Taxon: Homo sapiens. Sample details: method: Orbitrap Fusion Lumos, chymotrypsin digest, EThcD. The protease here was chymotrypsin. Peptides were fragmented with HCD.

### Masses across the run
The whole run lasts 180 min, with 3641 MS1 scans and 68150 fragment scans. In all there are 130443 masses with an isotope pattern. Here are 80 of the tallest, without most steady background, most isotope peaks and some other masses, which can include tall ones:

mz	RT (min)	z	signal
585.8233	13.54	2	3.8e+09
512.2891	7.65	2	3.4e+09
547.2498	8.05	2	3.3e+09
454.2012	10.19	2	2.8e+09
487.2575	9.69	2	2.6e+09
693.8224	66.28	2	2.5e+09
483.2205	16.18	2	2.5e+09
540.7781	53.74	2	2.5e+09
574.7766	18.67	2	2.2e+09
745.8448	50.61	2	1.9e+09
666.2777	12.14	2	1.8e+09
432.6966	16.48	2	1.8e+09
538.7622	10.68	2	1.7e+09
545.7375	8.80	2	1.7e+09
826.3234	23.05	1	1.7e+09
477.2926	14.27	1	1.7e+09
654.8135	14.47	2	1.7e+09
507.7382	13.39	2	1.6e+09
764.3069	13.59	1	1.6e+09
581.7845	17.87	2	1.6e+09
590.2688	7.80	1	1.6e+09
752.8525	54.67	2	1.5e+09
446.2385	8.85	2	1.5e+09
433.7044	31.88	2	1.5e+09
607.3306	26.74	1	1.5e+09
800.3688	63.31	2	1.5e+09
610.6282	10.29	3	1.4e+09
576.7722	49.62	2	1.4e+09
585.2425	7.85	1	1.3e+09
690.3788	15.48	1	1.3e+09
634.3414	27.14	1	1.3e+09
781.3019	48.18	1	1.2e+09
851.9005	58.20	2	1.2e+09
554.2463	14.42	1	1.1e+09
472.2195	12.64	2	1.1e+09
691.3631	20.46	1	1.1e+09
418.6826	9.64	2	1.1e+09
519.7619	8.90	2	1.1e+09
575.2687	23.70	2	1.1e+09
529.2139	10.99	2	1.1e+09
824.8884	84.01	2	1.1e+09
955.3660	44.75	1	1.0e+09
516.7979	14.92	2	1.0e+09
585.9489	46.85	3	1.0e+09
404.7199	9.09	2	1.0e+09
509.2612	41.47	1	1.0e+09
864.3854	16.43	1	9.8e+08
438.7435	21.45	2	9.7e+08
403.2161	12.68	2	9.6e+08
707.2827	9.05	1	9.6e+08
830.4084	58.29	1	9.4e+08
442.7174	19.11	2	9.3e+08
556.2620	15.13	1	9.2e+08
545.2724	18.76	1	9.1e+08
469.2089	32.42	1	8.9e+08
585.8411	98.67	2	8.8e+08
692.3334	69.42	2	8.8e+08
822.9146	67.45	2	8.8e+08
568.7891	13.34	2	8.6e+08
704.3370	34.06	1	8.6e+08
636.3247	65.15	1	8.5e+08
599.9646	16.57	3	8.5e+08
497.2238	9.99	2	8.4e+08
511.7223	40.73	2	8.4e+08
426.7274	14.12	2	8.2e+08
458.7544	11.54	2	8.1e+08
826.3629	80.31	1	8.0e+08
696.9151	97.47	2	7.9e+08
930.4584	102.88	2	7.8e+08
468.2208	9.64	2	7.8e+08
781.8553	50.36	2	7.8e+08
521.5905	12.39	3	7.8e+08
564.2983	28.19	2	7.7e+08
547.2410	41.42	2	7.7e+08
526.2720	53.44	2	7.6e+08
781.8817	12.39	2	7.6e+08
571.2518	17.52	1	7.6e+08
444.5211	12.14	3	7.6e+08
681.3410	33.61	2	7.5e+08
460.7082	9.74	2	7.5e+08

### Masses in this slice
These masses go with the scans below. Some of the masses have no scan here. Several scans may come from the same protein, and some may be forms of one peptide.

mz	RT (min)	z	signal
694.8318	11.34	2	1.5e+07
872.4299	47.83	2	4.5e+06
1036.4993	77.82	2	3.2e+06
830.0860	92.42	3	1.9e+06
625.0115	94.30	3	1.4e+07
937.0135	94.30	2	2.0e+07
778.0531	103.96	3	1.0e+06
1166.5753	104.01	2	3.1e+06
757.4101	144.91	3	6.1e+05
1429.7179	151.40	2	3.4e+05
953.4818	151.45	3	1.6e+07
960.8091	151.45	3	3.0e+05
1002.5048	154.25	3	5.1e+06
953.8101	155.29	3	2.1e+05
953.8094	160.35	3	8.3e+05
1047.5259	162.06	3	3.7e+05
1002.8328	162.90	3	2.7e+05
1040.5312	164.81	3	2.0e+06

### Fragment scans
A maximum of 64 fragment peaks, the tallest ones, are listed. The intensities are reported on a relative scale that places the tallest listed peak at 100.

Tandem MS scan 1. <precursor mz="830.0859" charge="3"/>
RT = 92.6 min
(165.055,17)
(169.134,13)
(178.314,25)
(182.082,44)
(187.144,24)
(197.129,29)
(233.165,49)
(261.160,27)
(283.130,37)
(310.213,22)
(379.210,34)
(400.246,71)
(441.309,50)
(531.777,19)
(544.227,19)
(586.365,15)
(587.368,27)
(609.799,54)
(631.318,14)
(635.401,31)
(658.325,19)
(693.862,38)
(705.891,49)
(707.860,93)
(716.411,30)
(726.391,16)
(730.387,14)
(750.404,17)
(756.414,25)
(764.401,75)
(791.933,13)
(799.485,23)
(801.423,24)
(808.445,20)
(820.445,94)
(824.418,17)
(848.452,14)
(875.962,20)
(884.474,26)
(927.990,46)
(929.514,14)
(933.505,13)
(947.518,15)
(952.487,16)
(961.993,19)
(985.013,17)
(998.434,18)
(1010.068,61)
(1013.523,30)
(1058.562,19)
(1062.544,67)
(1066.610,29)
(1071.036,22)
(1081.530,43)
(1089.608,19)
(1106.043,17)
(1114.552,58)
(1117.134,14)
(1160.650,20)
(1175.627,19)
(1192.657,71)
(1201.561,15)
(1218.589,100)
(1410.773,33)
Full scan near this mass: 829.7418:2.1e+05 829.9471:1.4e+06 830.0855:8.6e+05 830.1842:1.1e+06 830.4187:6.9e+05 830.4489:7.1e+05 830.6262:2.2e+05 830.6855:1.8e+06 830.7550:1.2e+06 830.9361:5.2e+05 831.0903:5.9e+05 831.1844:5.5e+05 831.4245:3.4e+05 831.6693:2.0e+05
Assignment: LFSDGNSQGATPAAIEKAVQEAQR
Posterior probability: 0.99
Alternative assignments: n/a
From: Collagen alpha-1(VI) chain (COL6A1, P12109)
Interpreted peaks:
(165.055,17) ?
(169.134,13) ?
(178.314,25) ?
(182.082,44) ?
(187.144,24) ?
(197.129,29) ?
(233.165,49) a2
(261.160,27) b2
(283.130,37) ?
(310.213,22) ?
(379.210,34) ?
(400.246,71) ?
(441.309,50) ?
(531.777,19) ?
(544.227,19) ?
(586.365,15) ?
(587.368,27) ?
(609.799,54) ?
(631.318,14) y5
(635.401,31) ?
(658.325,19) ?
(693.862,38) ?
(705.891,49) y13(2+)
(707.860,93) ?
(716.411,30) ?
(726.391,16) ?
(730.387,14) y6
(750.404,17) ?
(756.414,25) y14(2+)
(764.401,75) ?
(791.933,13) y15(2+)
(799.485,23) ?
(801.423,24) y7
(808.445,20) ?
(820.445,94) y16(2+)
(824.418,17) precursor-NH3(3+)
(848.452,14) ?
(875.962,20) y17-NH3(2+)
(884.474,26) y17(2+)
(927.990,46) y18(2+)
(929.514,14) y8
(933.505,13) ?
(947.518,15) ?
(952.487,16) ?
(961.993,19) ?
(985.013,17) y19(2+)
(998.434,18) ?
(1010.068,61) ?
(1013.523,30) y20(2+)
(1058.562,19) y9
(1062.544,67) ?
(1066.610,29) ?
(1071.036,22) y21(2+)
(1081.530,43) ?
(1089.608,19) ?
(1106.043,17) y22-NH3(2+)
(1114.552,58) y22(2+)
(1117.134,14) ?
(1160.650,20) ?
(1175.627,19) ?
(1192.657,71) ?
(1201.561,15) ?
(1218.589,100) ?
(1410.773,33) y13

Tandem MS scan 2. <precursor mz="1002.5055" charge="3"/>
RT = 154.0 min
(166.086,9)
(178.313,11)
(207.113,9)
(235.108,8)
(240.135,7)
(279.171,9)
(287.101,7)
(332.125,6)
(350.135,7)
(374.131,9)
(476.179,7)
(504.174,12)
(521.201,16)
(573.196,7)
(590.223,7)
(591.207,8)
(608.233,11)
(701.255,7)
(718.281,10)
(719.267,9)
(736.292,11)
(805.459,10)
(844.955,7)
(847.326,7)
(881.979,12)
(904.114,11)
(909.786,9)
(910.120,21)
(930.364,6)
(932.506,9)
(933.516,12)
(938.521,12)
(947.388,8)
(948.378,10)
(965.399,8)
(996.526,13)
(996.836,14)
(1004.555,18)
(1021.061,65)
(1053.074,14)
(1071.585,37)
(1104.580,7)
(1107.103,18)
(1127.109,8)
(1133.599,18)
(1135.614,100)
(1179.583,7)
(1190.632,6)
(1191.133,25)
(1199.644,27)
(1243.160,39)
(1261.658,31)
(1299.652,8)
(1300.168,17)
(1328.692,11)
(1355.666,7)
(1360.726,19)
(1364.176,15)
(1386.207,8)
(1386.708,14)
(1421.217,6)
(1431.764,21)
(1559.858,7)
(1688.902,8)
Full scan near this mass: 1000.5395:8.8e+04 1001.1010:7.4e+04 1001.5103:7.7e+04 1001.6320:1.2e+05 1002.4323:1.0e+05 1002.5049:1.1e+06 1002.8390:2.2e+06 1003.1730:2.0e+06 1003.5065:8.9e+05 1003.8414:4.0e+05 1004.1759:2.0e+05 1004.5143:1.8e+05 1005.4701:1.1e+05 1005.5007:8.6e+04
Assignment: FSDGNSQGATPAAIEKAVQEAQRAGIEIF
Posterior probability: 0.99
Alternative assignments: n/a
From: Collagen alpha-1(VI) chain (COL6A1, P12109)
Interpreted peaks:
(166.086,9) y1
(178.313,11) ?
(207.113,9) a2
(235.108,8) b2
(240.135,7) PAA internal
(279.171,9) y2
(287.101,7) DGN internal
(332.125,6) b3-H2O
(350.135,7) b3
(374.131,9) SDGN internal
(476.179,7) ?
(504.174,12) b5-NH3
(521.201,16) b5
(573.196,7) ?
(590.223,7) b6-H2O
(591.207,8) b6-NH3
(608.233,11) b6
(701.255,7) ?
(718.281,10) b7-H2O
(719.267,9) b7-NH3
(736.292,11) b7
(805.459,10) y7
(844.955,7) y15(2+)
(847.326,7) b9-NH3
(881.979,12) ?
(904.114,11) ?
(909.786,9) ?
(910.120,21) ?
(930.364,6) ?
(932.506,9) ?
(933.516,12) y8
(938.521,12) ?
(947.388,8) b10-H2O
(948.378,10) b10-NH3
(965.399,8) b10
(996.526,13) ?
(996.836,14) precursor-NH3(3+)
(1004.555,18) y9
(1021.061,65) y19(2+)
(1053.074,14) ?
(1071.585,37) y20(2+)
(1104.580,7) ?
(1107.103,18) y21(2+)
(1127.109,8) y22-NH3(2+)
(1133.599,18) y10
(1135.614,100) y22(2+)
(1179.583,7) ?
(1190.632,6) y23-H2O(2+)
(1191.133,25) y23-NH3(2+)
(1199.644,27) y23(2+)
(1243.160,39) y24(2+)
(1261.658,31) y11
(1299.652,8) b26(2+)
(1300.168,17) ?
(1328.692,11) y26(2+)
(1355.666,7) b27-NH3(2+)
(1360.726,19) y12
(1364.176,15) b27(2+)
(1386.207,8) y27(2+)
(1386.708,14) y27(2+) iso1
(1421.217,6) y28-NH3(2+)
(1431.764,21) y13
(1559.858,7) y14
(1688.902,8) y15

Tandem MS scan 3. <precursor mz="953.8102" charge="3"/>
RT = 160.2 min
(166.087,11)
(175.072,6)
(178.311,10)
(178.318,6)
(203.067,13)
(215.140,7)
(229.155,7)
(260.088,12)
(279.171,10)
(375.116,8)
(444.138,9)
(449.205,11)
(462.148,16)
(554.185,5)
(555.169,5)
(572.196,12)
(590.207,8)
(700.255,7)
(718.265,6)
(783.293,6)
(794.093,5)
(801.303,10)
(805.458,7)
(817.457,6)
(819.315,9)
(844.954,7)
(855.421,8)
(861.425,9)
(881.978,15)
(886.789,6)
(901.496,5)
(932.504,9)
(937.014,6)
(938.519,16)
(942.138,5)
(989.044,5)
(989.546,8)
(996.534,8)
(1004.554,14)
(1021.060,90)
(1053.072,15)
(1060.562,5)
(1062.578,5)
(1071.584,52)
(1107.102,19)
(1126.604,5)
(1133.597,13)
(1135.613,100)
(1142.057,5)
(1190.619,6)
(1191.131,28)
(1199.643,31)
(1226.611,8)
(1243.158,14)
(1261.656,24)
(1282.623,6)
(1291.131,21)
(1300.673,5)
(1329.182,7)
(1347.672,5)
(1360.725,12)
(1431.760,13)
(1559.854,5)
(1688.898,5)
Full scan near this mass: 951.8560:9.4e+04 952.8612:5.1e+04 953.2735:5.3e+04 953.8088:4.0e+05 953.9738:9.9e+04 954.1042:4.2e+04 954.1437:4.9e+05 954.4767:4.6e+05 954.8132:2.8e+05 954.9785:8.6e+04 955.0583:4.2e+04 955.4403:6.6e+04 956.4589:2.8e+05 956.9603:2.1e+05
Against scan 2, this peptide measures about 146.09 Da lighter. Recurring here: that scan's y15, y15(2+), y19(2+), y20(2+), y21(2+), y22(2+), y23(2+) and y24(2+). Moved by the same mass, divided by the ion's charge: that scan's b5 to 375.116 (b4 here), b6 to 462.148 (b5 here), b7 to 590.207 (b6 here), b10 to 819.315 (b9 here), b26(2+) to 1226.611 (b25(2+) here).
Assignment: SDGN[Deamidated]SQGATPAAIEKAVQEAQRAGIEIF
Posterior probability: 0.99
Alternative assignments: n/a
From: Collagen alpha-1(VI) chain (COL6A1, P12109)
Interpreted peaks:
(166.087,11) y1
(175.072,6) a2
(178.311,10) ?
(178.318,6) ?
(203.067,13) b2
(215.140,7) ?
(229.155,7) ?
(260.088,12) b3
(279.171,10) y2
(375.116,8) b4
(444.138,9) b5-H2O
(449.205,11) ?
(462.148,16) b5
(554.185,5) ?
(555.169,5) ?
(572.196,12) b6-H2O
(590.207,8) b6
(700.255,7) b8-H2O
(718.265,6) b8
(783.293,6) ?
(794.093,5) ?
(801.303,10) b9-H2O
(805.458,7) y7
(817.457,6) ?
(819.315,9) b9
(844.954,7) y15(2+)
(855.421,8) ?
(861.425,9) ?
(881.978,15) ?
(886.789,6) ?
(901.496,5) y16(2+)
(932.504,9) ?
(937.014,6) y17(2+)
(938.519,16) ?
(942.138,5) ?
(989.044,5) ?
(989.546,8) ?
(996.534,8) ?
(1004.554,14) y9
(1021.060,90) y19(2+)
(1053.072,15) ?
(1060.562,5) ?
(1062.578,5) y20-H2O(2+)
(1071.584,52) y20(2+)
(1107.102,19) y21(2+)
(1126.604,5) y22-H2O(2+)
(1133.597,13) y10
(1135.613,100) y22(2+)
(1142.057,5) ?
(1190.619,6) ?
(1191.131,28) y23-NH3(2+)
(1199.643,31) y23(2+)
(1226.611,8) b25(2+)
(1243.158,14) y24(2+)
(1261.656,24) y11
(1282.623,6) b26-NH3(2+)
(1291.131,21) b26(2+)
(1300.673,5) y25(2+)
(1329.182,7) y26(2+)
(1347.672,5) b27(2+)
(1360.725,12) y12
(1431.760,13) y13
(1559.854,5) y14
(1688.898,5) y15

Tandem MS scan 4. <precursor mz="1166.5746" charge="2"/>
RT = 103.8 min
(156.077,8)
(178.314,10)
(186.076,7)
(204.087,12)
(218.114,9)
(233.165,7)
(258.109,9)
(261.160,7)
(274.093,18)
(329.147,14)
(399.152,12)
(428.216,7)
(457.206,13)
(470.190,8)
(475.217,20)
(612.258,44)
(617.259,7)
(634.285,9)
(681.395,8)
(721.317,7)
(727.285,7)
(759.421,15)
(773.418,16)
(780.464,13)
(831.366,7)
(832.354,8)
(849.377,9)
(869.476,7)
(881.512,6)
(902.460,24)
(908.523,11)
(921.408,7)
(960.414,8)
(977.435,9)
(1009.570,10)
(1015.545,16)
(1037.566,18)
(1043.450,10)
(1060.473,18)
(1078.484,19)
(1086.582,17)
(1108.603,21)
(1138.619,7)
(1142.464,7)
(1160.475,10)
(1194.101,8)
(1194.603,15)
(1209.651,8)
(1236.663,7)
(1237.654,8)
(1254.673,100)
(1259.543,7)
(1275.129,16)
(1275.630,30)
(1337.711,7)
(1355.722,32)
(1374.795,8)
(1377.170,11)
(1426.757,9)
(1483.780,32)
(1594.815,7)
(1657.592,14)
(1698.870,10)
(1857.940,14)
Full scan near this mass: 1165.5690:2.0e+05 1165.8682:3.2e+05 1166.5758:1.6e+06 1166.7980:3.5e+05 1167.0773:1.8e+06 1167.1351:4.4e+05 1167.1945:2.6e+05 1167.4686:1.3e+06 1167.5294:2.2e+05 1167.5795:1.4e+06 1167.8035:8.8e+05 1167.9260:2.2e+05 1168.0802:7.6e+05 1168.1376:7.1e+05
Compared with scan 1, this peptide measures about 156.10 Da lighter. Recurring here: that scan's b2. Shifted by that mass: scan 1's y5 to 475.217 (y4 here), y8 to 773.418 (y7 here), y9 to 902.460 (y8 here), y13 to 1254.673 (y12 here).
Assignment: LFSDGNSQGATPAAIEKAVQEAQ
Posterior probability: 0.99
Alternative assignments: n/a
From: Collagen alpha-1(VI) chain (COL6A1, P12109)
Interpreted peaks:
(156.077,8) ?
(178.314,10) ?
(186.076,7) ?
(204.087,12) ?
(218.114,9) y2
(233.165,7) a2
(258.109,9) QE internal
(261.160,7) b2
(274.093,18) ?
(329.147,14) y3-H2O
(399.152,12) ?
(428.216,7) AVQE internal
(457.206,13) y4-H2O
(470.190,8) ?
(475.217,20) y4
(612.258,44) ?
(617.259,7) b6-NH3
(634.285,9) b6
(681.395,8) ?
(721.317,7) b7
(727.285,7) ?
(759.421,15) ?
(773.418,16) y7
(780.464,13) ?
(831.366,7) b8-H2O
(832.354,8) b8-NH3
(849.377,9) b8
(869.476,7) ?
(881.512,6) ?
(902.460,24) y8
(908.523,11) ?
(921.408,7) ?
(960.414,8) b10-NH3
(977.435,9) b10
(1009.570,10) ?
(1015.545,16) y9
(1037.566,18) ?
(1043.450,10) ?
(1060.473,18) b11-H2O
(1078.484,19) b11
(1086.582,17) y10
(1108.603,21) ?
(1138.619,7) ?
(1142.464,7) ?
(1160.475,10) ?
(1194.101,8) ?
(1194.603,15) ?
(1209.651,8) ?
(1236.663,7) y12-H2O
(1237.654,8) y12-NH3
(1254.673,100) y12
(1259.543,7) ?
(1275.129,16) ?
(1275.630,30) ?
(1337.711,7) y13-H2O
(1355.722,32) y13
(1374.795,8) ?
(1377.170,11) ?
(1426.757,9) y14
(1483.780,32) y15
(1594.815,7) y16-NH3
(1657.592,14) ?
(1698.870,10) y17
(1857.940,14) b19

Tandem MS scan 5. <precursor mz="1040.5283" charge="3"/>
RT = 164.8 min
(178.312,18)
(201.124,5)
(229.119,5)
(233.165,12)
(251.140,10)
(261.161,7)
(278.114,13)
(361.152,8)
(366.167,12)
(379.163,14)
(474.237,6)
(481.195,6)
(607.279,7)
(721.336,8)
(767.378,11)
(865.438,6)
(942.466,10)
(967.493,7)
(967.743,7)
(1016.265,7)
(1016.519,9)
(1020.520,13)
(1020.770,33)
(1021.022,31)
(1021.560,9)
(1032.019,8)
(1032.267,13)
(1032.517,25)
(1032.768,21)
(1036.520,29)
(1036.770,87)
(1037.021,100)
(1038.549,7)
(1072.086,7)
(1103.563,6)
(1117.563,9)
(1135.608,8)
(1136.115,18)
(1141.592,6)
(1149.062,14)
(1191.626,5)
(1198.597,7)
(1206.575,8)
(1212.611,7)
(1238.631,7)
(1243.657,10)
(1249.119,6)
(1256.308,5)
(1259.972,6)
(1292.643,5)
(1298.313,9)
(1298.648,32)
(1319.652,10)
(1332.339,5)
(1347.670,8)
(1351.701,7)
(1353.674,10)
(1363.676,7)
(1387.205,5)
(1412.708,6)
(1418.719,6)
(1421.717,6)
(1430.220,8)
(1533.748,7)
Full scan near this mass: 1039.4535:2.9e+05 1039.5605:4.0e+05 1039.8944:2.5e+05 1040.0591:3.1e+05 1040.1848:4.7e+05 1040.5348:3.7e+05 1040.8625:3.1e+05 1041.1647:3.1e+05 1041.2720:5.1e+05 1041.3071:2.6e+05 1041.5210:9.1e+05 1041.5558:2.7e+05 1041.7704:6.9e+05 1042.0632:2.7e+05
Assignment: LFSDGNSQGATPAAIEKAVQEAQ[Deamidated]RAGIEIF
Posterior probability: 0.40
Alternative assignments: LFSDGNSQGATPAAIEKAVQ[Deamidated]EAQRAGIEIF (confidence 0.15)
From: Collagen alpha-1(VI) chain (COL6A1, P12109), if the peptide is right
Interpreted peaks for the leading candidate:
(178.312,18) ?
(201.124,5) ?
(229.119,5) ?
(233.165,12) a2
(251.140,10) ?
(261.161,7) b2
(278.114,13) ?
(361.152,8) ?
(366.167,12) ?
(379.163,14) ?
(474.237,6) ?
(481.195,6) ?
(607.279,7) ?
(721.336,8) ?
(767.378,11) ?
(865.438,6) ?
(942.466,10) ?
(967.493,7) ?
(967.743,7) ?
(1016.265,7) ?
(1016.519,9) ?
(1020.520,13) ?
(1020.770,33) ?
(1021.022,31) ?
(1021.560,9) y19(2+)
(1032.019,8) ?
(1032.267,13) ?
(1032.517,25) ?
(1032.768,21) ?
(1036.520,29) ?
(1036.770,87) ?
(1037.021,100) ?
(1038.549,7) ?
(1072.086,7) y20(2+)
(1103.563,6) ?
(1117.563,9) y10-NH3
(1135.608,8) ?
(1136.115,18) y22(2+)
(1141.592,6) ?
(1149.062,14) b23-H2O(2+)
(1191.626,5) y23-NH3(2+)
(1198.597,7) ?
(1206.575,8) ?
(1212.611,7) ?
(1238.631,7) ?
(1243.657,10) y24(2+)
(1249.119,6) ?
(1256.308,5) ?
(1259.972,6) ?
(1292.643,5) ?
(1298.313,9) ?
(1298.648,32) ?
(1319.652,10) ?
(1332.339,5) ?
(1347.670,8) ?
(1351.701,7) ?
(1353.674,10) ?
(1363.676,7) ?
(1387.205,5) ?
(1412.708,6) b15-H2O
(1418.719,6) ?
(1421.717,6) y28-NH3(2+)
(1430.220,8) y28(2+)
(1533.748,7) ?

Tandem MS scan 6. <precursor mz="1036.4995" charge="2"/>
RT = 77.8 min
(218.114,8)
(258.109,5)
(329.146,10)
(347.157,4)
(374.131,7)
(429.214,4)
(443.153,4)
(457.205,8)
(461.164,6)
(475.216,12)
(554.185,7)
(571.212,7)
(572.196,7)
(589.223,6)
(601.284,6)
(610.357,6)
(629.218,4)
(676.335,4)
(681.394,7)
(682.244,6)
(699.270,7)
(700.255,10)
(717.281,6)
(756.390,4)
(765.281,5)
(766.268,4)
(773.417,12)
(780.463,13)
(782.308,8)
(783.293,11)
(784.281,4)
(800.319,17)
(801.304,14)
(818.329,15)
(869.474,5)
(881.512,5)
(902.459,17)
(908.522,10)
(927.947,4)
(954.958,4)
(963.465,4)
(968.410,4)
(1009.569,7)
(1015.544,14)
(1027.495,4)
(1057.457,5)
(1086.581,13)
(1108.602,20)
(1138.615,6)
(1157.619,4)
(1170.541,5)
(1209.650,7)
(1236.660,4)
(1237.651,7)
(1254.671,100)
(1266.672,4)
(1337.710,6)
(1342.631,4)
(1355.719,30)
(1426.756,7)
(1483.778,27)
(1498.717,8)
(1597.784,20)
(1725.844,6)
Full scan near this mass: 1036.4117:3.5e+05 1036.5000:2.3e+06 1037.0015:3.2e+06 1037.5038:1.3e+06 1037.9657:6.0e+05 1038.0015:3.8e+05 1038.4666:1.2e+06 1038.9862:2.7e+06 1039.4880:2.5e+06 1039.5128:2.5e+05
Against scan 4, this peptide measures about 260.15 Da lighter. The peaks in common include that scan's y7, y8, y9, y10, y12, y13, y14 and y15. Shifted by that mass: scan 4's b6 to 374.131 (b4 here), b7 to 461.164 (b5 here), b8 to 589.223 (b6 here), b10 to 717.281 (b8 here), b11 to 818.329 (b9 here).
Assignment: SDGNSQGATPAAIEKAVQEAQ
Posterior probability: 0.99
Alternative assignments: n/a
From: Collagen alpha-1(VI) chain (COL6A1, P12109)
Interpreted peaks:
(218.114,8) y2
(258.109,5) QE internal
(329.146,10) y3-H2O
(347.157,4) y3
(374.131,7) b4
(429.214,4) ?
(443.153,4) b5-H2O
(457.205,8) y4-H2O
(461.164,6) b5
(475.216,12) y4
(554.185,7) ?
(571.212,7) b6-H2O
(572.196,7) b6-NH3
(589.223,6) b6
(601.284,6) ?
(610.357,6) PAAIEK internal
(629.218,4) b7-NH3
(676.335,4) ?
(681.394,7) ?
(682.244,6) ?
(699.270,7) b8-H2O
(700.255,10) b8-NH3
(717.281,6) b8
(756.390,4) y7-NH3
(765.281,5) ?
(766.268,4) ?
(773.417,12) y7
(780.463,13) ?
(782.308,8) ?
(783.293,11) ?
(784.281,4) ?
(800.319,17) b9-H2O
(801.304,14) b9-NH3
(818.329,15) b9
(869.474,5) ?
(881.512,5) ?
(902.459,17) y8
(908.522,10) ?
(927.947,4) b19(2+)
(954.958,4) b20-NH3(2+)
(963.465,4) b20(2+)
(968.410,4) b11-H2O
(1009.569,7) ?
(1015.544,14) y9
(1027.495,4) precursor-H2O(2+)
(1057.457,5) b12
(1086.581,13) y10
(1108.602,20) ?
(1138.615,6) ?
(1157.619,4) y11
(1170.541,5) b13
(1209.650,7) ?
(1236.660,4) y12-H2O
(1237.651,7) y12-NH3
(1254.671,100) y12
(1266.672,4) ?
(1337.710,6) y13-H2O
(1342.631,4) ?
(1355.719,30) y13
(1426.756,7) y14
(1483.778,27) y15
(1498.717,8) b16
(1597.784,20) b17
(1725.844,6) b18

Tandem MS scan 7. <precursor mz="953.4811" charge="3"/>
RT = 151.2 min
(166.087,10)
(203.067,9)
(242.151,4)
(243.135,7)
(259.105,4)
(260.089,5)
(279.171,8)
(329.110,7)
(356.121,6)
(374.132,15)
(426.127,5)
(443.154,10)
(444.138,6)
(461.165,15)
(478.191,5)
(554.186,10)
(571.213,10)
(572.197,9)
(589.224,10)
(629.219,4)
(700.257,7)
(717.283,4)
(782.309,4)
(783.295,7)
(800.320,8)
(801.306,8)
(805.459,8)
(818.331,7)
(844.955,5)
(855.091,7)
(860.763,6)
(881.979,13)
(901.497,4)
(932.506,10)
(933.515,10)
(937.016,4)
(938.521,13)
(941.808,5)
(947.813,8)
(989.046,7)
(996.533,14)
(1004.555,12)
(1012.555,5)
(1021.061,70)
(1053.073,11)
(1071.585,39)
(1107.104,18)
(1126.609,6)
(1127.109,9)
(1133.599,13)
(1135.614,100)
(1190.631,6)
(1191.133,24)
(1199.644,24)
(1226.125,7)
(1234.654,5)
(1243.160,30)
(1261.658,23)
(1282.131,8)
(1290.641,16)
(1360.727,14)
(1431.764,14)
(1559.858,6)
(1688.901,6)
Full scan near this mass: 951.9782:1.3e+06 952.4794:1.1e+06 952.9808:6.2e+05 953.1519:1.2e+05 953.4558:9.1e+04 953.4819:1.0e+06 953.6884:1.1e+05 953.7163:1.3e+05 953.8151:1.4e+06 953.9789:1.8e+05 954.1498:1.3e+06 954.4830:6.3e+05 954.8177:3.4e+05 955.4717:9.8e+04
Relative to scan 3, the neutral mass is about 0.99 Da lighter. The peaks in common include that scan's y16(2+), y17(2+), y19(2+), y20(2+), y21(2+), y22(2+), y23(2+) and y24(2+). Moved by the same mass: that scan's b4 to 374.132, b5 to 461.165, b6 to 589.224, b8 to 717.283, b9 to 818.331.
Assignment: SDGNSQGATPAAIEKAVQEAQRAGIEIF
Posterior probability: 0.99
Alternative assignments: n/a
From: Collagen alpha-1(VI) chain (COL6A1, P12109)
Interpreted peaks:
(166.087,10) y1
(203.067,9) b2
(242.151,4) AGI internal
(243.135,7) IE internal
(259.105,4) GNS internal
(260.089,5) b3
(279.171,8) y2
(329.110,7) ?
(356.121,6) b4-H2O
(374.132,15) b4
(426.127,5) ?
(443.154,10) b5-H2O
(444.138,6) b5-NH3
(461.165,15) b5
(478.191,5) ?
(554.186,10) ?
(571.213,10) b6-H2O
(572.197,9) b6-NH3
(589.224,10) b6
(629.219,4) b7-NH3
(700.257,7) b8-NH3
(717.283,4) b8
(782.309,4) ?
(783.295,7) ?
(800.320,8) b9-H2O
(801.306,8) b9-NH3
(805.459,8) y7
(818.331,7) b9
(844.955,5) y15(2+)
(855.091,7) ?
(860.763,6) ?
(881.979,13) ?
(901.497,4) y16(2+)
(932.506,10) ?
(933.515,10) y8
(937.016,4) y17(2+)
(938.521,13) ?
(941.808,5) ?
(947.813,8) precursor-NH3(3+)
(989.046,7) ?
(996.533,14) ?
(1004.555,12) y9
(1012.555,5) y19-NH3(2+)
(1021.061,70) y19(2+)
(1053.073,11) ?
(1071.585,39) y20(2+)
(1107.104,18) y21(2+)
(1126.609,6) y22-H2O(2+)
(1127.109,9) y22-NH3(2+)
(1133.599,13) y10
(1135.614,100) y22(2+)
(1190.631,6) y23-H2O(2+)
(1191.133,24) y23-NH3(2+)
(1199.644,24) y23(2+)
(1226.125,7) b25(2+)
(1234.654,5) y24-NH3(2+)
(1243.160,30) y24(2+)
(1261.658,23) y11
(1282.131,8) b26-NH3(2+)
(1290.641,16) b26(2+)
(1360.727,14) y12
(1431.764,14) y13
(1559.858,6) y14
(1688.901,6) y15

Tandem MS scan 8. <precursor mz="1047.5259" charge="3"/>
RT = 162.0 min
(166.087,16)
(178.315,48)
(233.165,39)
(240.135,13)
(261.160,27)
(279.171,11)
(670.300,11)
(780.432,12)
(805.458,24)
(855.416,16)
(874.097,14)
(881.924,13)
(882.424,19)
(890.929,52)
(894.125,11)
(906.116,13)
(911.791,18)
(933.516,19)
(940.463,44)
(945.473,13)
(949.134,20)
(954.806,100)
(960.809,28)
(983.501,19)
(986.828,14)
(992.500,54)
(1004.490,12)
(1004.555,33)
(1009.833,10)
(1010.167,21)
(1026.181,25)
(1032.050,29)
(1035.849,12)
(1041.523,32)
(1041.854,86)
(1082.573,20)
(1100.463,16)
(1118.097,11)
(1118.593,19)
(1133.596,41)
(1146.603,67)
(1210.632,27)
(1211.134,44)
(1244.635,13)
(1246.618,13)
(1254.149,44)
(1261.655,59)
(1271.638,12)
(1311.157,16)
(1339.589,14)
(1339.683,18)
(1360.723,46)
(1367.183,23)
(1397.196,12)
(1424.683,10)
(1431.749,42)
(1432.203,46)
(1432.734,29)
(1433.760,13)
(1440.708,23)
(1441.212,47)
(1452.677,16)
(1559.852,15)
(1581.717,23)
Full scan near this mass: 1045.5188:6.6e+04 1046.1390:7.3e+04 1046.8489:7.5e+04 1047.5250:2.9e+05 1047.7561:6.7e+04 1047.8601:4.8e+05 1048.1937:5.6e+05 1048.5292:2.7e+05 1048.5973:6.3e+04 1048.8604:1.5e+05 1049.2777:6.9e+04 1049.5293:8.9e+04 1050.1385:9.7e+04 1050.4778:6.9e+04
Assignment: none found

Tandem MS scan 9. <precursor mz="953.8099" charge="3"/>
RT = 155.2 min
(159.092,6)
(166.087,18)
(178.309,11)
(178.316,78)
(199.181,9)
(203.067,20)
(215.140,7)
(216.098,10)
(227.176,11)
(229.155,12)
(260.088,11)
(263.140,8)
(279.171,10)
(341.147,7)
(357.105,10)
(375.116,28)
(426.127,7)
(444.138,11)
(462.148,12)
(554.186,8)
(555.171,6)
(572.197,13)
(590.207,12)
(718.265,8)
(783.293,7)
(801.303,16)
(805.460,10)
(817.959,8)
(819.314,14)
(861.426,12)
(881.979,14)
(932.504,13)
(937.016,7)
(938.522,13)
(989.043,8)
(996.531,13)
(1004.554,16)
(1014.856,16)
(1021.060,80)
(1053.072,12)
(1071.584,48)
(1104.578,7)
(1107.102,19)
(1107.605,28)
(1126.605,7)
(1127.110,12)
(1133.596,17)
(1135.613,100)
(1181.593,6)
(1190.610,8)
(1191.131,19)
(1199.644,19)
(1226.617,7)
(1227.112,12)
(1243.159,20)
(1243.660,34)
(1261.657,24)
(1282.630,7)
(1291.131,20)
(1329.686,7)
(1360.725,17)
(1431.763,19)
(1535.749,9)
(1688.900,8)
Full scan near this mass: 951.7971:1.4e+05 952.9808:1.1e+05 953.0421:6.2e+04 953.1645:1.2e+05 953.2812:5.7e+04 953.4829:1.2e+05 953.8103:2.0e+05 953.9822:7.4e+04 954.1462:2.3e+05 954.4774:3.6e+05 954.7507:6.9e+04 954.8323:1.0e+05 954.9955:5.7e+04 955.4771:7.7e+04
Same precursor as scan 3, but 5 min earlier. The peaks in common include scan 3's y15, y17(2+), y19(2+), y20(2+), y21(2+), y22(2+), y23(2+) and y24(2+).
Assignment: SDGN[Deamidated]SQGATPAAIEKAVQEAQRAGIEIF
Posterior probability: 0.99
Alternative assignments: n/a
From: Collagen alpha-1(VI) chain (COL6A1, P12109)
Interpreted peaks:
(159.092,6) ?
(166.087,18) y1
(178.309,11) ?
(178.316,78) ?
(199.181,9) ?
(203.067,20) b2
(215.140,7) ?
(216.098,10) SQ internal
(227.176,11) ?
(229.155,12) ?
(260.088,11) b3
(263.140,8) ?
(279.171,10) y2
(341.147,7) ?
(357.105,10) b4-H2O
(375.116,28) b4
(426.127,7) ?
(444.138,11) b5-H2O
(462.148,12) b5
(554.186,8) ?
(555.171,6) ?
(572.197,13) b6-H2O
(590.207,12) b6
(718.265,8) b8
(783.293,7) ?
(801.303,16) b9-H2O
(805.460,10) y7
(817.959,8) ?
(819.314,14) b9
(861.426,12) ?
(881.979,14) ?
(932.504,13) ?
(937.016,7) y17(2+)
(938.522,13) ?
(989.043,8) ?
(996.531,13) ?
(1004.554,16) y9
(1014.856,16) ?
(1021.060,80) y19(2+)
(1053.072,12) ?
(1071.584,48) y20(2+)
(1104.578,7) ?
(1107.102,19) y21(2+)
(1107.605,28) y21(2+) iso1
(1126.605,7) y22-H2O(2+)
(1127.110,12) y22-NH3(2+)
(1133.596,17) y10
(1135.613,100) y22(2+)
(1181.593,6) ?
(1190.610,8) ?
(1191.131,19) y23-NH3(2+)
(1199.644,19) y23(2+)
(1226.617,7) b25(2+)
(1227.112,12) b25(2+) iso1
(1243.159,20) y24(2+)
(1243.660,34) y24(2+) iso1
(1261.657,24) y11
(1282.630,7) b26-NH3(2+)
(1291.131,20) b26(2+)
(1329.686,7) ?
(1360.725,17) y12
(1431.763,19) y13
(1535.749,9) ?
(1688.900,8) y15

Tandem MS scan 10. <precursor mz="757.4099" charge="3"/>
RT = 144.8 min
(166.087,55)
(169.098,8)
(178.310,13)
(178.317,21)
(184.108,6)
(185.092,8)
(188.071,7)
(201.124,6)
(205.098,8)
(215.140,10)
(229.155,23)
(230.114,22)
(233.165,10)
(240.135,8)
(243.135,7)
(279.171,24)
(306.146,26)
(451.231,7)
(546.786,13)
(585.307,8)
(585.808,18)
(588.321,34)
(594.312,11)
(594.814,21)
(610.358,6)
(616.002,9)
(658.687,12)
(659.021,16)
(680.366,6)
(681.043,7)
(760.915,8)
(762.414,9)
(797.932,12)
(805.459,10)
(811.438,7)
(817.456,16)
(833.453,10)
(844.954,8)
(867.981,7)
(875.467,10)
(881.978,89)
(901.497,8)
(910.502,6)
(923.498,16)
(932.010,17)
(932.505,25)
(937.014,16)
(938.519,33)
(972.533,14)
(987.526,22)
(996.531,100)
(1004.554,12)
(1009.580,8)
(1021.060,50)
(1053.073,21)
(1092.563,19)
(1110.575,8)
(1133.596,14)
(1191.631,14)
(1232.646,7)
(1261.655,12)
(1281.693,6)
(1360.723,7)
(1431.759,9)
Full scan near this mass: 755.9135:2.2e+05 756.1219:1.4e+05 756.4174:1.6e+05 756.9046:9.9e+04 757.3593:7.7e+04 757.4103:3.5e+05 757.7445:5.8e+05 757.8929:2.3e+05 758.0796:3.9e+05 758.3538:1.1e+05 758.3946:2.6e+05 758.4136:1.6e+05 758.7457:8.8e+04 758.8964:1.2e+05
Compared with scan 7, the neutral mass is about 588.21 Da lighter. The peaks in common include scan 7's y10, y11, y12, y13, y15(2+), y16(2+), y17(2+) and y19(2+). Moved by the same mass, divided by the ion's charge: scan 7's b9 to 230.114 (b3 here), b25(2+) to 932.010 (b19(2+) here), b26(2+) to 996.531 (b20(2+) here).
Assignment: GATPAAIEKAVQEAQRAGIEIF
Posterior probability: 0.99
Alternative assignments: n/a
From: Collagen alpha-1(VI) chain (COL6A1, P12109)
Interpreted peaks:
(166.087,55) y1
(169.098,8) PA internal
(178.310,13) ?
(178.317,21) ?
(184.108,6) ?
(185.092,8) ?
(188.071,7) ?
(201.124,6) ?
(205.098,8) ?
(215.140,10) IE-CO internal
(229.155,23) ?
(230.114,22) b3
(233.165,10) ?
(240.135,8) PAA internal
(243.135,7) IE internal
(279.171,24) y2
(306.146,26) ?
(451.231,7) b6-H2O
(546.786,13) ?
(585.307,8) ?
(585.808,18) ?
(588.321,34) ?
(594.312,11) ?
(594.814,21) ?
(610.358,6) PAAIEK internal
(616.002,9) ?
(658.687,12) ?
(659.021,16) ?
(680.366,6) ?
(681.043,7) y19(3+)
(760.915,8) ?
(762.414,9) ?
(797.932,12) ?
(805.459,10) y7
(811.438,7) b16(2+)
(817.456,16) ?
(833.453,10) ?
(844.954,8) y15(2+)
(867.981,7) ?
(875.467,10) b18(2+)
(881.978,89) ?
(901.497,8) y16(2+)
(910.502,6) b10
(923.498,16) b19-NH3(2+)
(932.010,17) b19(2+)
(932.505,25) b19(2+) iso1
(937.014,16) y17(2+)
(938.519,33) ?
(972.533,14) y18(2+)
(987.526,22) y9-NH3
(996.531,100) b20(2+)
(1004.554,12) y9
(1009.580,8) ?
(1021.060,50) y19(2+)
(1053.073,21) b21(2+)
(1092.563,19) ?
(1110.575,8) ?
(1133.596,14) y10
(1191.631,14) ?
(1232.646,7) ?
(1261.655,12) y11
(1281.693,6) ?
(1360.723,7) y12
(1431.759,9) y13

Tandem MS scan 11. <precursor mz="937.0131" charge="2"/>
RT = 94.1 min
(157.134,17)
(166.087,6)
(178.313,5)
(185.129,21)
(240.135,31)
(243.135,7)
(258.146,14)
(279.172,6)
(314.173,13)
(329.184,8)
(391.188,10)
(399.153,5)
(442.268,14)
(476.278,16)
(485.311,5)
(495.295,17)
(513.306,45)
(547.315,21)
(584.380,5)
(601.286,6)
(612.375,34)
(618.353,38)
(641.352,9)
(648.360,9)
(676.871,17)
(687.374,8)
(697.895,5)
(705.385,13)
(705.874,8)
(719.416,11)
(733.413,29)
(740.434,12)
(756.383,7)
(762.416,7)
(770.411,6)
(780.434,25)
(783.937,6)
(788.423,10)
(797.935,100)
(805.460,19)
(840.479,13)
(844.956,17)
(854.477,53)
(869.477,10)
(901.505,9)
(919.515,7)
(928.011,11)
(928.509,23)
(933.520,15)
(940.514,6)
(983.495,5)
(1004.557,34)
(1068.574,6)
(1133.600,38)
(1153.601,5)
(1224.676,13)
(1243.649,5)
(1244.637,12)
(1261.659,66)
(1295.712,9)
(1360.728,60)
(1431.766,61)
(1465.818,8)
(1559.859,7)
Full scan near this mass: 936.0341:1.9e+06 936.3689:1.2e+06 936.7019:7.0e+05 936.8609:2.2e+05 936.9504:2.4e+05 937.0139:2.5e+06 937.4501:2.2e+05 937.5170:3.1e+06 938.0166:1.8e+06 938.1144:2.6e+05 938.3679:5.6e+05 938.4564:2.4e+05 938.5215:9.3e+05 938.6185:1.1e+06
Against scan 10, this peptide measures about 397.20 Da lighter. Shared peaks include that scan's y7, y9, y10, y11, y12, y13, y15(2+) and y16(2+). Shifted by that mass, divided by the ion's charge: scan 10's b10 to 513.306 (b5 here), b18(2+) to 676.871 (b13(2+) here), b19(2+) to 733.413 (b14(2+) here), b20(2+) to 797.935 (b15(2+) here), b21(2+) to 854.477 (b16(2+) here).
Assignment: AIEKAVQEAQRAGIEIF
Posterior probability: 0.99
Alternative assignments: n/a
From: Collagen alpha-1(VI) chain (COL6A1, P12109)
Interpreted peaks:
(157.134,17) a2
(166.087,6) y1
(178.313,5) ?
(185.129,21) b2
(240.135,31) EK-H2O internal
(243.135,7) IE internal
(258.146,14) EK internal
(279.172,6) y2
(314.173,13) b3
(329.184,8) EKA internal
(391.188,10) ?
(399.153,5) ?
(442.268,14) b4
(476.278,16) ?
(485.311,5) a5
(495.295,17) b5-H2O
(513.306,45) b5
(547.315,21) ?
(584.380,5) a6
(601.286,6) ?
(612.375,34) b6
(618.353,38) ?
(641.352,9) ?
(648.360,9) b12(2+)
(676.871,17) b13(2+)
(687.374,8) ?
(697.895,5) ?
(705.385,13) ?
(705.874,8) ?
(719.416,11) ?
(733.413,29) b14(2+)
(740.434,12) b7
(756.383,7) ?
(762.416,7) ?
(770.411,6) ?
(780.434,25) y14(2+)
(783.937,6) ?
(788.423,10) ?
(797.935,100) b15(2+)
(805.460,19) y7
(840.479,13) ?
(844.956,17) y15(2+)
(854.477,53) b16(2+)
(869.477,10) b8
(901.505,9) y16(2+)
(919.515,7) ?
(928.011,11) precursor-H2O(2+)
(928.509,23) precursor-NH3(2+)
(933.520,15) y8
(940.514,6) b9
(983.495,5) ?
(1004.557,34) y9
(1068.574,6) b10
(1133.600,38) y10
(1153.601,5) ?
(1224.676,13) b11
(1243.649,5) y11-H2O
(1244.637,12) y11-NH3
(1261.659,66) y11
(1295.712,9) b12
(1360.728,60) y12
(1431.766,61) y13
(1465.818,8) b14
(1559.859,7) y14

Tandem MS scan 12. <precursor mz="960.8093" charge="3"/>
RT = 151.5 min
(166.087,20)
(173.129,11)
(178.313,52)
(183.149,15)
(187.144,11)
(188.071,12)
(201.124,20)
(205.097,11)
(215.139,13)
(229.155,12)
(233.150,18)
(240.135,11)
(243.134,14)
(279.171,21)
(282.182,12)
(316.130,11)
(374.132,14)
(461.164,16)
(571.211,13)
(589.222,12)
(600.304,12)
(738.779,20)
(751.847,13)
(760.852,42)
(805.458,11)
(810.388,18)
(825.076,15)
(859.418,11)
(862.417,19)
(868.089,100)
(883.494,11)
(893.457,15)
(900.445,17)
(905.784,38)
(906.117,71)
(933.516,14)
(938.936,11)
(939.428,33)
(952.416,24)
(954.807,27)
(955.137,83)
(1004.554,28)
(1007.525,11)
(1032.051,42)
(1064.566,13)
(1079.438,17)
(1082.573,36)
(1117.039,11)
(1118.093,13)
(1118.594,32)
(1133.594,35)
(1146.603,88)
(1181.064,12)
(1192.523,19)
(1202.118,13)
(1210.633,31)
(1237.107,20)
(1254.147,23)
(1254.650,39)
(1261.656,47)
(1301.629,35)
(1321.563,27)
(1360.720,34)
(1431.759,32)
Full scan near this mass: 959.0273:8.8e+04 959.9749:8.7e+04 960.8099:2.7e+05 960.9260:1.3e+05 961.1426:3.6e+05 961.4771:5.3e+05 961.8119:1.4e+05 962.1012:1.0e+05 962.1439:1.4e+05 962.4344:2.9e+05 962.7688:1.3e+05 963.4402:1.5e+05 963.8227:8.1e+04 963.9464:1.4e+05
Assignment: not identified

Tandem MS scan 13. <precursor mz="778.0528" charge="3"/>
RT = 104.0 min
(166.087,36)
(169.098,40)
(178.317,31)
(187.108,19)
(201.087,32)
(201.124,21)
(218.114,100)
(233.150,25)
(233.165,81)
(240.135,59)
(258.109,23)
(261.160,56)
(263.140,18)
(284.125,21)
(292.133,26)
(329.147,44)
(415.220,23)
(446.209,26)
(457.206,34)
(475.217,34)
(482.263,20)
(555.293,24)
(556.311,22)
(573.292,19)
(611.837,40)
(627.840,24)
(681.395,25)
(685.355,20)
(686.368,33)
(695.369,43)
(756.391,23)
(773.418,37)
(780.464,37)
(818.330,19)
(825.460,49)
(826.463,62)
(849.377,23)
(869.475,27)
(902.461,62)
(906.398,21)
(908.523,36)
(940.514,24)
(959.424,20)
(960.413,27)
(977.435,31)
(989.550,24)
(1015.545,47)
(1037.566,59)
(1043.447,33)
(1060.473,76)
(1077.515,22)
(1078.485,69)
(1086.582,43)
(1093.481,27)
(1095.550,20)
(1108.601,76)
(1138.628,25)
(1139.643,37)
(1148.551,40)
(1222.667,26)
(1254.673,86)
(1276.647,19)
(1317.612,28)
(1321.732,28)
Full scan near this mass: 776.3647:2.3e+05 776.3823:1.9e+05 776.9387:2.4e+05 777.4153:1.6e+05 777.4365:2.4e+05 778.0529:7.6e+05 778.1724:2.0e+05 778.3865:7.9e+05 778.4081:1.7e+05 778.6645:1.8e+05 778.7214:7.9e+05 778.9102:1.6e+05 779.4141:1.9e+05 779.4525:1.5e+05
Same neutral mass as scan 4, in a different charge state and at about the same time. The peaks in common include that scan's b11, y2, y4, y7, y8, y9, y10 and y12.
Assignment: LFSDGNSQGATPAAIEKAVQEAQ
Posterior probability: 0.99
Alternative assignments: n/a
From: Collagen alpha-1(VI) chain (COL6A1, P12109)
Interpreted peaks:
(166.087,36) ?
(169.098,40) PA internal
(178.317,31) ?
(187.108,19) ?
(201.087,32) y2-NH3
(201.124,21) ?
(218.114,100) y2
(233.150,25) ?
(233.165,81) a2
(240.135,59) PAA internal
(258.109,23) QE internal
(261.160,56) b2
(263.140,18) ?
(284.125,21) ?
(292.133,26) ?
(329.147,44) y3-H2O
(415.220,23) ?
(446.209,26) ?
(457.206,34) y4-H2O
(475.217,34) y4
(482.263,20) PAAIE internal
(555.293,24) ?
(556.311,22) ?
(573.292,19) ?
(611.837,40) ?
(627.840,24) y12(2+)
(681.395,25) ?
(685.355,20) ?
(686.368,33) ?
(695.369,43) ?
(756.391,23) y7-NH3
(773.418,37) y7
(780.464,37) ?
(818.330,19) ?
(825.460,49) ?
(826.463,62) ?
(849.377,23) b8
(869.475,27) ?
(902.461,62) y8
(906.398,21) b9
(908.523,36) ?
(940.514,24) ?
(959.424,20) b10-H2O
(960.413,27) b10-NH3
(977.435,31) b10
(989.550,24) ?
(1015.545,47) y9
(1037.566,59) ?
(1043.447,33) ?
(1060.473,76) b11-H2O
(1077.515,22) ?
(1078.485,69) b11
(1086.582,43) y10
(1093.481,27) ?
(1095.550,20) ?
(1108.601,76) ?
(1138.628,25) ?
(1139.643,37) ?
(1148.551,40) ?
(1222.667,26) ?
(1254.673,86) y12
(1276.647,19) ?
(1317.612,28) b14
(1321.732,28) ?

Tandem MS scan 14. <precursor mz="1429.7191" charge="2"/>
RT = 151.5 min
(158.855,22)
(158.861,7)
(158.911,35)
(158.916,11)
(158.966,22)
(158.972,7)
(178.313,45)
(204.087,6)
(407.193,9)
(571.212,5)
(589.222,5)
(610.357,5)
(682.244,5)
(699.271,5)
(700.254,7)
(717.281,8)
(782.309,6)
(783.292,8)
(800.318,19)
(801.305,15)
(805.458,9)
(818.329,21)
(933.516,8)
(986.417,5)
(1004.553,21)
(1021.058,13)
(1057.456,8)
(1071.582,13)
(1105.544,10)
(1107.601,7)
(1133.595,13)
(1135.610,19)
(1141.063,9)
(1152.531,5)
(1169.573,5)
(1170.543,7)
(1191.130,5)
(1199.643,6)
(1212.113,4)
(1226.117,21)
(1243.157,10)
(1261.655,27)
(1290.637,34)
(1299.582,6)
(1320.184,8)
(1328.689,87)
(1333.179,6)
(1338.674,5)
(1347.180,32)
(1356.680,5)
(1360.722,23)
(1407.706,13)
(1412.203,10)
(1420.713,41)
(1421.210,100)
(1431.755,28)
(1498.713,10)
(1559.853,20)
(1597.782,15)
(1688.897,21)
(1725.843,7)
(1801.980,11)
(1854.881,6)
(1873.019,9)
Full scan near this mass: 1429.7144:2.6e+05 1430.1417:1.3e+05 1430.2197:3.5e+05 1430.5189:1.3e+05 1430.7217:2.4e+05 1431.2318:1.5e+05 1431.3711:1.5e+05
Same neutral mass as scan 7, in a different charge state and at about the same time. Shared peaks include that scan's y13, y14, y15, y19(2+), y20(2+), y22(2+), y23(2+) and y24(2+).
Assignment: SDGNSQGATPAAIEKAVQEAQRAGIEIF
Posterior probability: 0.99
Alternative assignments: n/a
From: Collagen alpha-1(VI) chain (COL6A1, P12109)
Interpreted peaks:
(158.855,22) ?
(158.861,7) ?
(158.911,35) ?
(158.916,11) ?
(158.966,22) ?
(158.972,7) ?
(178.313,45) ?
(204.087,6) ?
(407.193,9) ?
(571.212,5) b6-H2O
(589.222,5) b6
(610.357,5) PAAIEK internal
(682.244,5) ?
(699.271,5) b8-H2O
(700.254,7) b8-NH3
(717.281,8) b8
(782.309,6) ?
(783.292,8) ?
(800.318,19) b9-H2O
(801.305,15) b9-NH3
(805.458,9) y7
(818.329,21) b9
(933.516,8) y8
(986.417,5) b11
(1004.553,21) y9
(1021.058,13) y19(2+)
(1057.456,8) b12
(1071.582,13) y20(2+)
(1105.544,10) b22(2+)
(1107.601,7) ?
(1133.595,13) y10
(1135.610,19) y22(2+)
(1141.063,9) b23(2+)
(1152.531,5) b13-H2O
(1169.573,5) b24(2+)
(1170.543,7) b13
(1191.130,5) y23-NH3(2+)
(1199.643,6) y23(2+)
(1212.113,4) ?
(1226.117,21) b25(2+)
(1243.157,10) y24(2+)
(1261.655,27) y11
(1290.637,34) b26(2+)
(1299.582,6) b14
(1320.184,8) y26-NH3(2+)
(1328.689,87) y26(2+)
(1333.179,6) ?
(1338.674,5) b27-NH3(2+)
(1347.180,32) b27(2+)
(1356.680,5) ?
(1360.722,23) y12
(1407.706,13) ?
(1412.203,10) ?
(1420.713,41) precursor-H2O(2+)
(1421.210,100) precursor-NH3(2+)
(1431.755,28) y13
(1498.713,10) b16
(1559.853,20) y14
(1597.782,15) b17
(1688.897,21) y15
(1725.843,7) b18
(1801.980,11) y16
(1854.881,6) b19
(1873.019,9) y17

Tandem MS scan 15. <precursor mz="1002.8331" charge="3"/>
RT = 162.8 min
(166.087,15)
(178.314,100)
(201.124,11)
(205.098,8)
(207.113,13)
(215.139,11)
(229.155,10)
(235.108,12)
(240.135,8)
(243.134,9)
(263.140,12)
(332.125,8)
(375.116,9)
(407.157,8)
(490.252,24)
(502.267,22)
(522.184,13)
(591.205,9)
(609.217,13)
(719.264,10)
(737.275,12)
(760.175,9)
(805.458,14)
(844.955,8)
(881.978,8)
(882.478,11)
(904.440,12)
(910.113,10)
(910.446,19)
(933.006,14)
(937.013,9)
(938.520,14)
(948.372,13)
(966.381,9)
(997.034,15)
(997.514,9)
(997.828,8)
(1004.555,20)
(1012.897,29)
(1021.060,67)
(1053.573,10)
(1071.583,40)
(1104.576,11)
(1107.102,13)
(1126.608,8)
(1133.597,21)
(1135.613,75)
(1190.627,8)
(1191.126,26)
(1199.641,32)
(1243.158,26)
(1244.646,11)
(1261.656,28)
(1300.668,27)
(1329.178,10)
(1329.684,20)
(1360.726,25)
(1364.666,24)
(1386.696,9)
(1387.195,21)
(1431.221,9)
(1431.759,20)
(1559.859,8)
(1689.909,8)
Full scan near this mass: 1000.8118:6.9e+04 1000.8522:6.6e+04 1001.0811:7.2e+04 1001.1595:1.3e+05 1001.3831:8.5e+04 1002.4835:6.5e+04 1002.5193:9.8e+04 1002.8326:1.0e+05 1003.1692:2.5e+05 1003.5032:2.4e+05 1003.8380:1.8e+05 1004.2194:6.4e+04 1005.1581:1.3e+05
Relative to scan 2, the neutral mass is about 0.98 Da heavier. Recurring here: scan 2's y14, y15(2+), y19(2+), y20(2+), y21(2+), y22(2+), y23(2+) and y24(2+). Shifted by that mass, divided by the ion's charge: that scan's b5 to 522.184, b6 to 609.217, b7 to 737.275, b10 to 966.381, b27(2+) to 1364.666.
Assignment: FSDGN[Deamidated]SQGATPAAIEKAVQEAQRAGIEIF
Posterior probability: 0.99
Alternative assignments: n/a
From: Collagen alpha-1(VI) chain (COL6A1, P12109)
Interpreted peaks:
(166.087,15) y1
(178.314,100) ?
(201.124,11) ?
(205.098,8) ?
(207.113,13) a2
(215.139,11) IE-CO internal
(229.155,10) ?
(235.108,12) b2
(240.135,8) PAA internal
(243.134,9) IE internal
(263.140,12) ?
(332.125,8) b3-H2O
(375.116,9) SDGN[Deamidated] internal
(407.157,8) b4
(490.252,24) ?
(502.267,22) ?
(522.184,13) b5
(591.205,9) b6-H2O
(609.217,13) b6
(719.264,10) b7-H2O
(737.275,12) b7
(760.175,9) ?
(805.458,14) y7
(844.955,8) y15(2+)
(881.978,8) ?
(882.478,11) ?
(904.440,12) ?
(910.113,10) ?
(910.446,19) ?
(933.006,14) ?
(937.013,9) y17(2+)
(938.520,14) ?
(948.372,13) b10-H2O
(966.381,9) b10
(997.034,15) ?
(997.514,9) ?
(997.828,8) ?
(1004.555,20) y9
(1012.897,29) ?
(1021.060,67) y19(2+)
(1053.573,10) ?
(1071.583,40) y20(2+)
(1104.576,11) ?
(1107.102,13) y21(2+)
(1126.608,8) y22-H2O(2+)
(1133.597,21) y10
(1135.613,75) y22(2+)
(1190.627,8) y23-H2O(2+)
(1191.126,26) y23-NH3(2+)
(1199.641,32) y23(2+)
(1243.158,26) y24(2+)
(1244.646,11) ?
(1261.656,28) y11
(1300.668,27) y25(2+)
(1329.178,10) y26(2+)
(1329.684,20) y26(2+) iso1
(1360.726,25) y12
(1364.666,24) b27(2+)
(1386.696,9) y27(2+)
(1387.195,21) y27(2+) iso1
(1431.221,9) ?
(1431.759,20) y13
(1559.859,8) y14
(1689.909,8) ?

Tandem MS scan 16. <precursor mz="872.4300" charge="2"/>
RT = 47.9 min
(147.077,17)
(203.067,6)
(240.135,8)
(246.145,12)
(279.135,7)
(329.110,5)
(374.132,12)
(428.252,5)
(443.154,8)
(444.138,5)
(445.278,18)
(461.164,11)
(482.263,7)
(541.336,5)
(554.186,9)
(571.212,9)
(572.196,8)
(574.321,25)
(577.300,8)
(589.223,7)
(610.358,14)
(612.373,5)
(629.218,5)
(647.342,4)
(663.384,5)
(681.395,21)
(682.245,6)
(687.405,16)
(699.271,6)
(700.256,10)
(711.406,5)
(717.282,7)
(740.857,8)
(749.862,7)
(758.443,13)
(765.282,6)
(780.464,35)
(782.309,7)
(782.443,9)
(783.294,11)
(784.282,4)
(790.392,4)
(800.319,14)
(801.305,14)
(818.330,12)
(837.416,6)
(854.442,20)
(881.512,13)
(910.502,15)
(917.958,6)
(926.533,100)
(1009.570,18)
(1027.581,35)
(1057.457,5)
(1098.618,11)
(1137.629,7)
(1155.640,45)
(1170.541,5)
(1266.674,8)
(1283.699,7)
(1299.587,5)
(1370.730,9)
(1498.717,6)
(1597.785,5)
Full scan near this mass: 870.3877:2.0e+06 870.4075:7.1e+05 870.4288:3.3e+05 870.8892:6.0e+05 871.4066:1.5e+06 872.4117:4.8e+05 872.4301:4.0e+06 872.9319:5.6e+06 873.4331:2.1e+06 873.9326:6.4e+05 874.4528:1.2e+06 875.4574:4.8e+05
Relative to scan 6, the neutral mass is about 328.14 Da lighter. The peaks in common include that scan's b5, b6, b8, b9, b12, b13, b16 and b17. Moved by the same mass: scan 6's y4 to 147.077 (y1 here), y7 to 445.278 (y4 here), y8 to 574.321 (y5 here), y9 to 687.405 (y6 here), y10 to 758.443 (y7 here).
Assignment: SDGNSQGATPAAIEKAVQ
Posterior probability: 0.99
Alternative assignments: n/a
From: Collagen alpha-1(VI) chain (COL6A1, P12109)
Interpreted peaks:
(147.077,17) y1
(203.067,6) b2
(240.135,8) PAA internal
(246.145,12) y2
(279.135,7) ?
(329.110,5) ?
(374.132,12) b4
(428.252,5) y4-NH3
(443.154,8) b5-H2O
(444.138,5) b5-NH3
(445.278,18) y4
(461.164,11) b5
(482.263,7) PAAIE internal
(541.336,5) ?
(554.186,9) ?
(571.212,9) b6-H2O
(572.196,8) b6-NH3
(574.321,25) y5
(577.300,8) ?
(589.223,7) b6
(610.358,14) PAAIEK internal
(612.373,5) ?
(629.218,5) b7-NH3
(647.342,4) ?
(663.384,5) ?
(681.395,21) ?
(682.245,6) ?
(687.405,16) y6
(699.271,6) b8-H2O
(700.256,10) b8-NH3
(711.406,5) ?
(717.282,7) b8
(740.857,8) b16-H2O(2+)
(749.862,7) b16(2+)
(758.443,13) y7
(765.282,6) ?
(780.464,35) ?
(782.309,7) ?
(782.443,9) ?
(783.294,11) ?
(784.282,4) ?
(790.392,4) b17-H2O(2+)
(800.319,14) b9-H2O
(801.305,14) b9-NH3
(818.330,12) b9
(837.416,6) ?
(854.442,20) ?
(881.512,13) ?
(910.502,15) ?
(917.958,6) ?
(926.533,100) y9
(1009.570,18) y10-H2O
(1027.581,35) y10
(1057.457,5) b12
(1098.618,11) y11
(1137.629,7) y12-H2O
(1155.640,45) y12
(1170.541,5) b13
(1266.674,8) y13-NH3
(1283.699,7) y13
(1299.587,5) b14
(1370.730,9) y14
(1498.717,6) b16
(1597.785,5) b17

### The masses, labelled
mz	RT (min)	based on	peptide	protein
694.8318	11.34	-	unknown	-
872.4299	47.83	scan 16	SDGNSQGATPAAIEKAVQ	COL6A1
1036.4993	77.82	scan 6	SDGNSQGATPAAIEKAVQEAQ	COL6A1
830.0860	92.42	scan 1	LFSDGNSQGATPAAIEKAVQEAQR	COL6A1
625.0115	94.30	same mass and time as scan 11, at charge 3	AIEKAVQEAQRAGIEIF	COL6A1
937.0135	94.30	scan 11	AIEKAVQEAQRAGIEIF	COL6A1
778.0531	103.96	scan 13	LFSDGNSQGATPAAIEKAVQEAQ	COL6A1
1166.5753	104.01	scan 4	LFSDGNSQGATPAAIEKAVQEAQ	COL6A1
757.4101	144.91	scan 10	GATPAAIEKAVQEAQRAGIEIF	COL6A1
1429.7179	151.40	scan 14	SDGNSQGATPAAIEKAVQEAQRAGIEIF	COL6A1
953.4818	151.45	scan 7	SDGNSQGATPAAIEKAVQEAQRAGIEIF	COL6A1
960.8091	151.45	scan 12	unknown	-
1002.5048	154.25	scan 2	FSDGNSQGATPAAIEKAVQEAQRAGIEIF	COL6A1
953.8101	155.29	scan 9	SDGN[Deamidated]SQGATPAAIEKAVQEAQRAGIEIF	COL6A1
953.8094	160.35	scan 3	SDGN[Deamidated]SQGATPAAIEKAVQEAQRAGIEIF	COL6A1
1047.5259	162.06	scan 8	unknown	-
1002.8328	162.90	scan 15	FSDGN[Deamidated]SQGATPAAIEKAVQEAQRAGIEIF	COL6A1
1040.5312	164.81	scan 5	LFSDGNSQGATPAAIEKAVQEAQ[Deamidated]RAGIEIF (only a guess)	COL6A1, if the peptide is right

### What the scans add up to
- Scans 1, 2, 3, 4, 6, 7, 9, 10, 11, 13, 14, 15 and 16: 8 peptides of Collagen alpha-1(VI) chain (COL6A1, P12109). These scans cover residues 941-970 of its 1028 residues. Scan 5 may belong here too.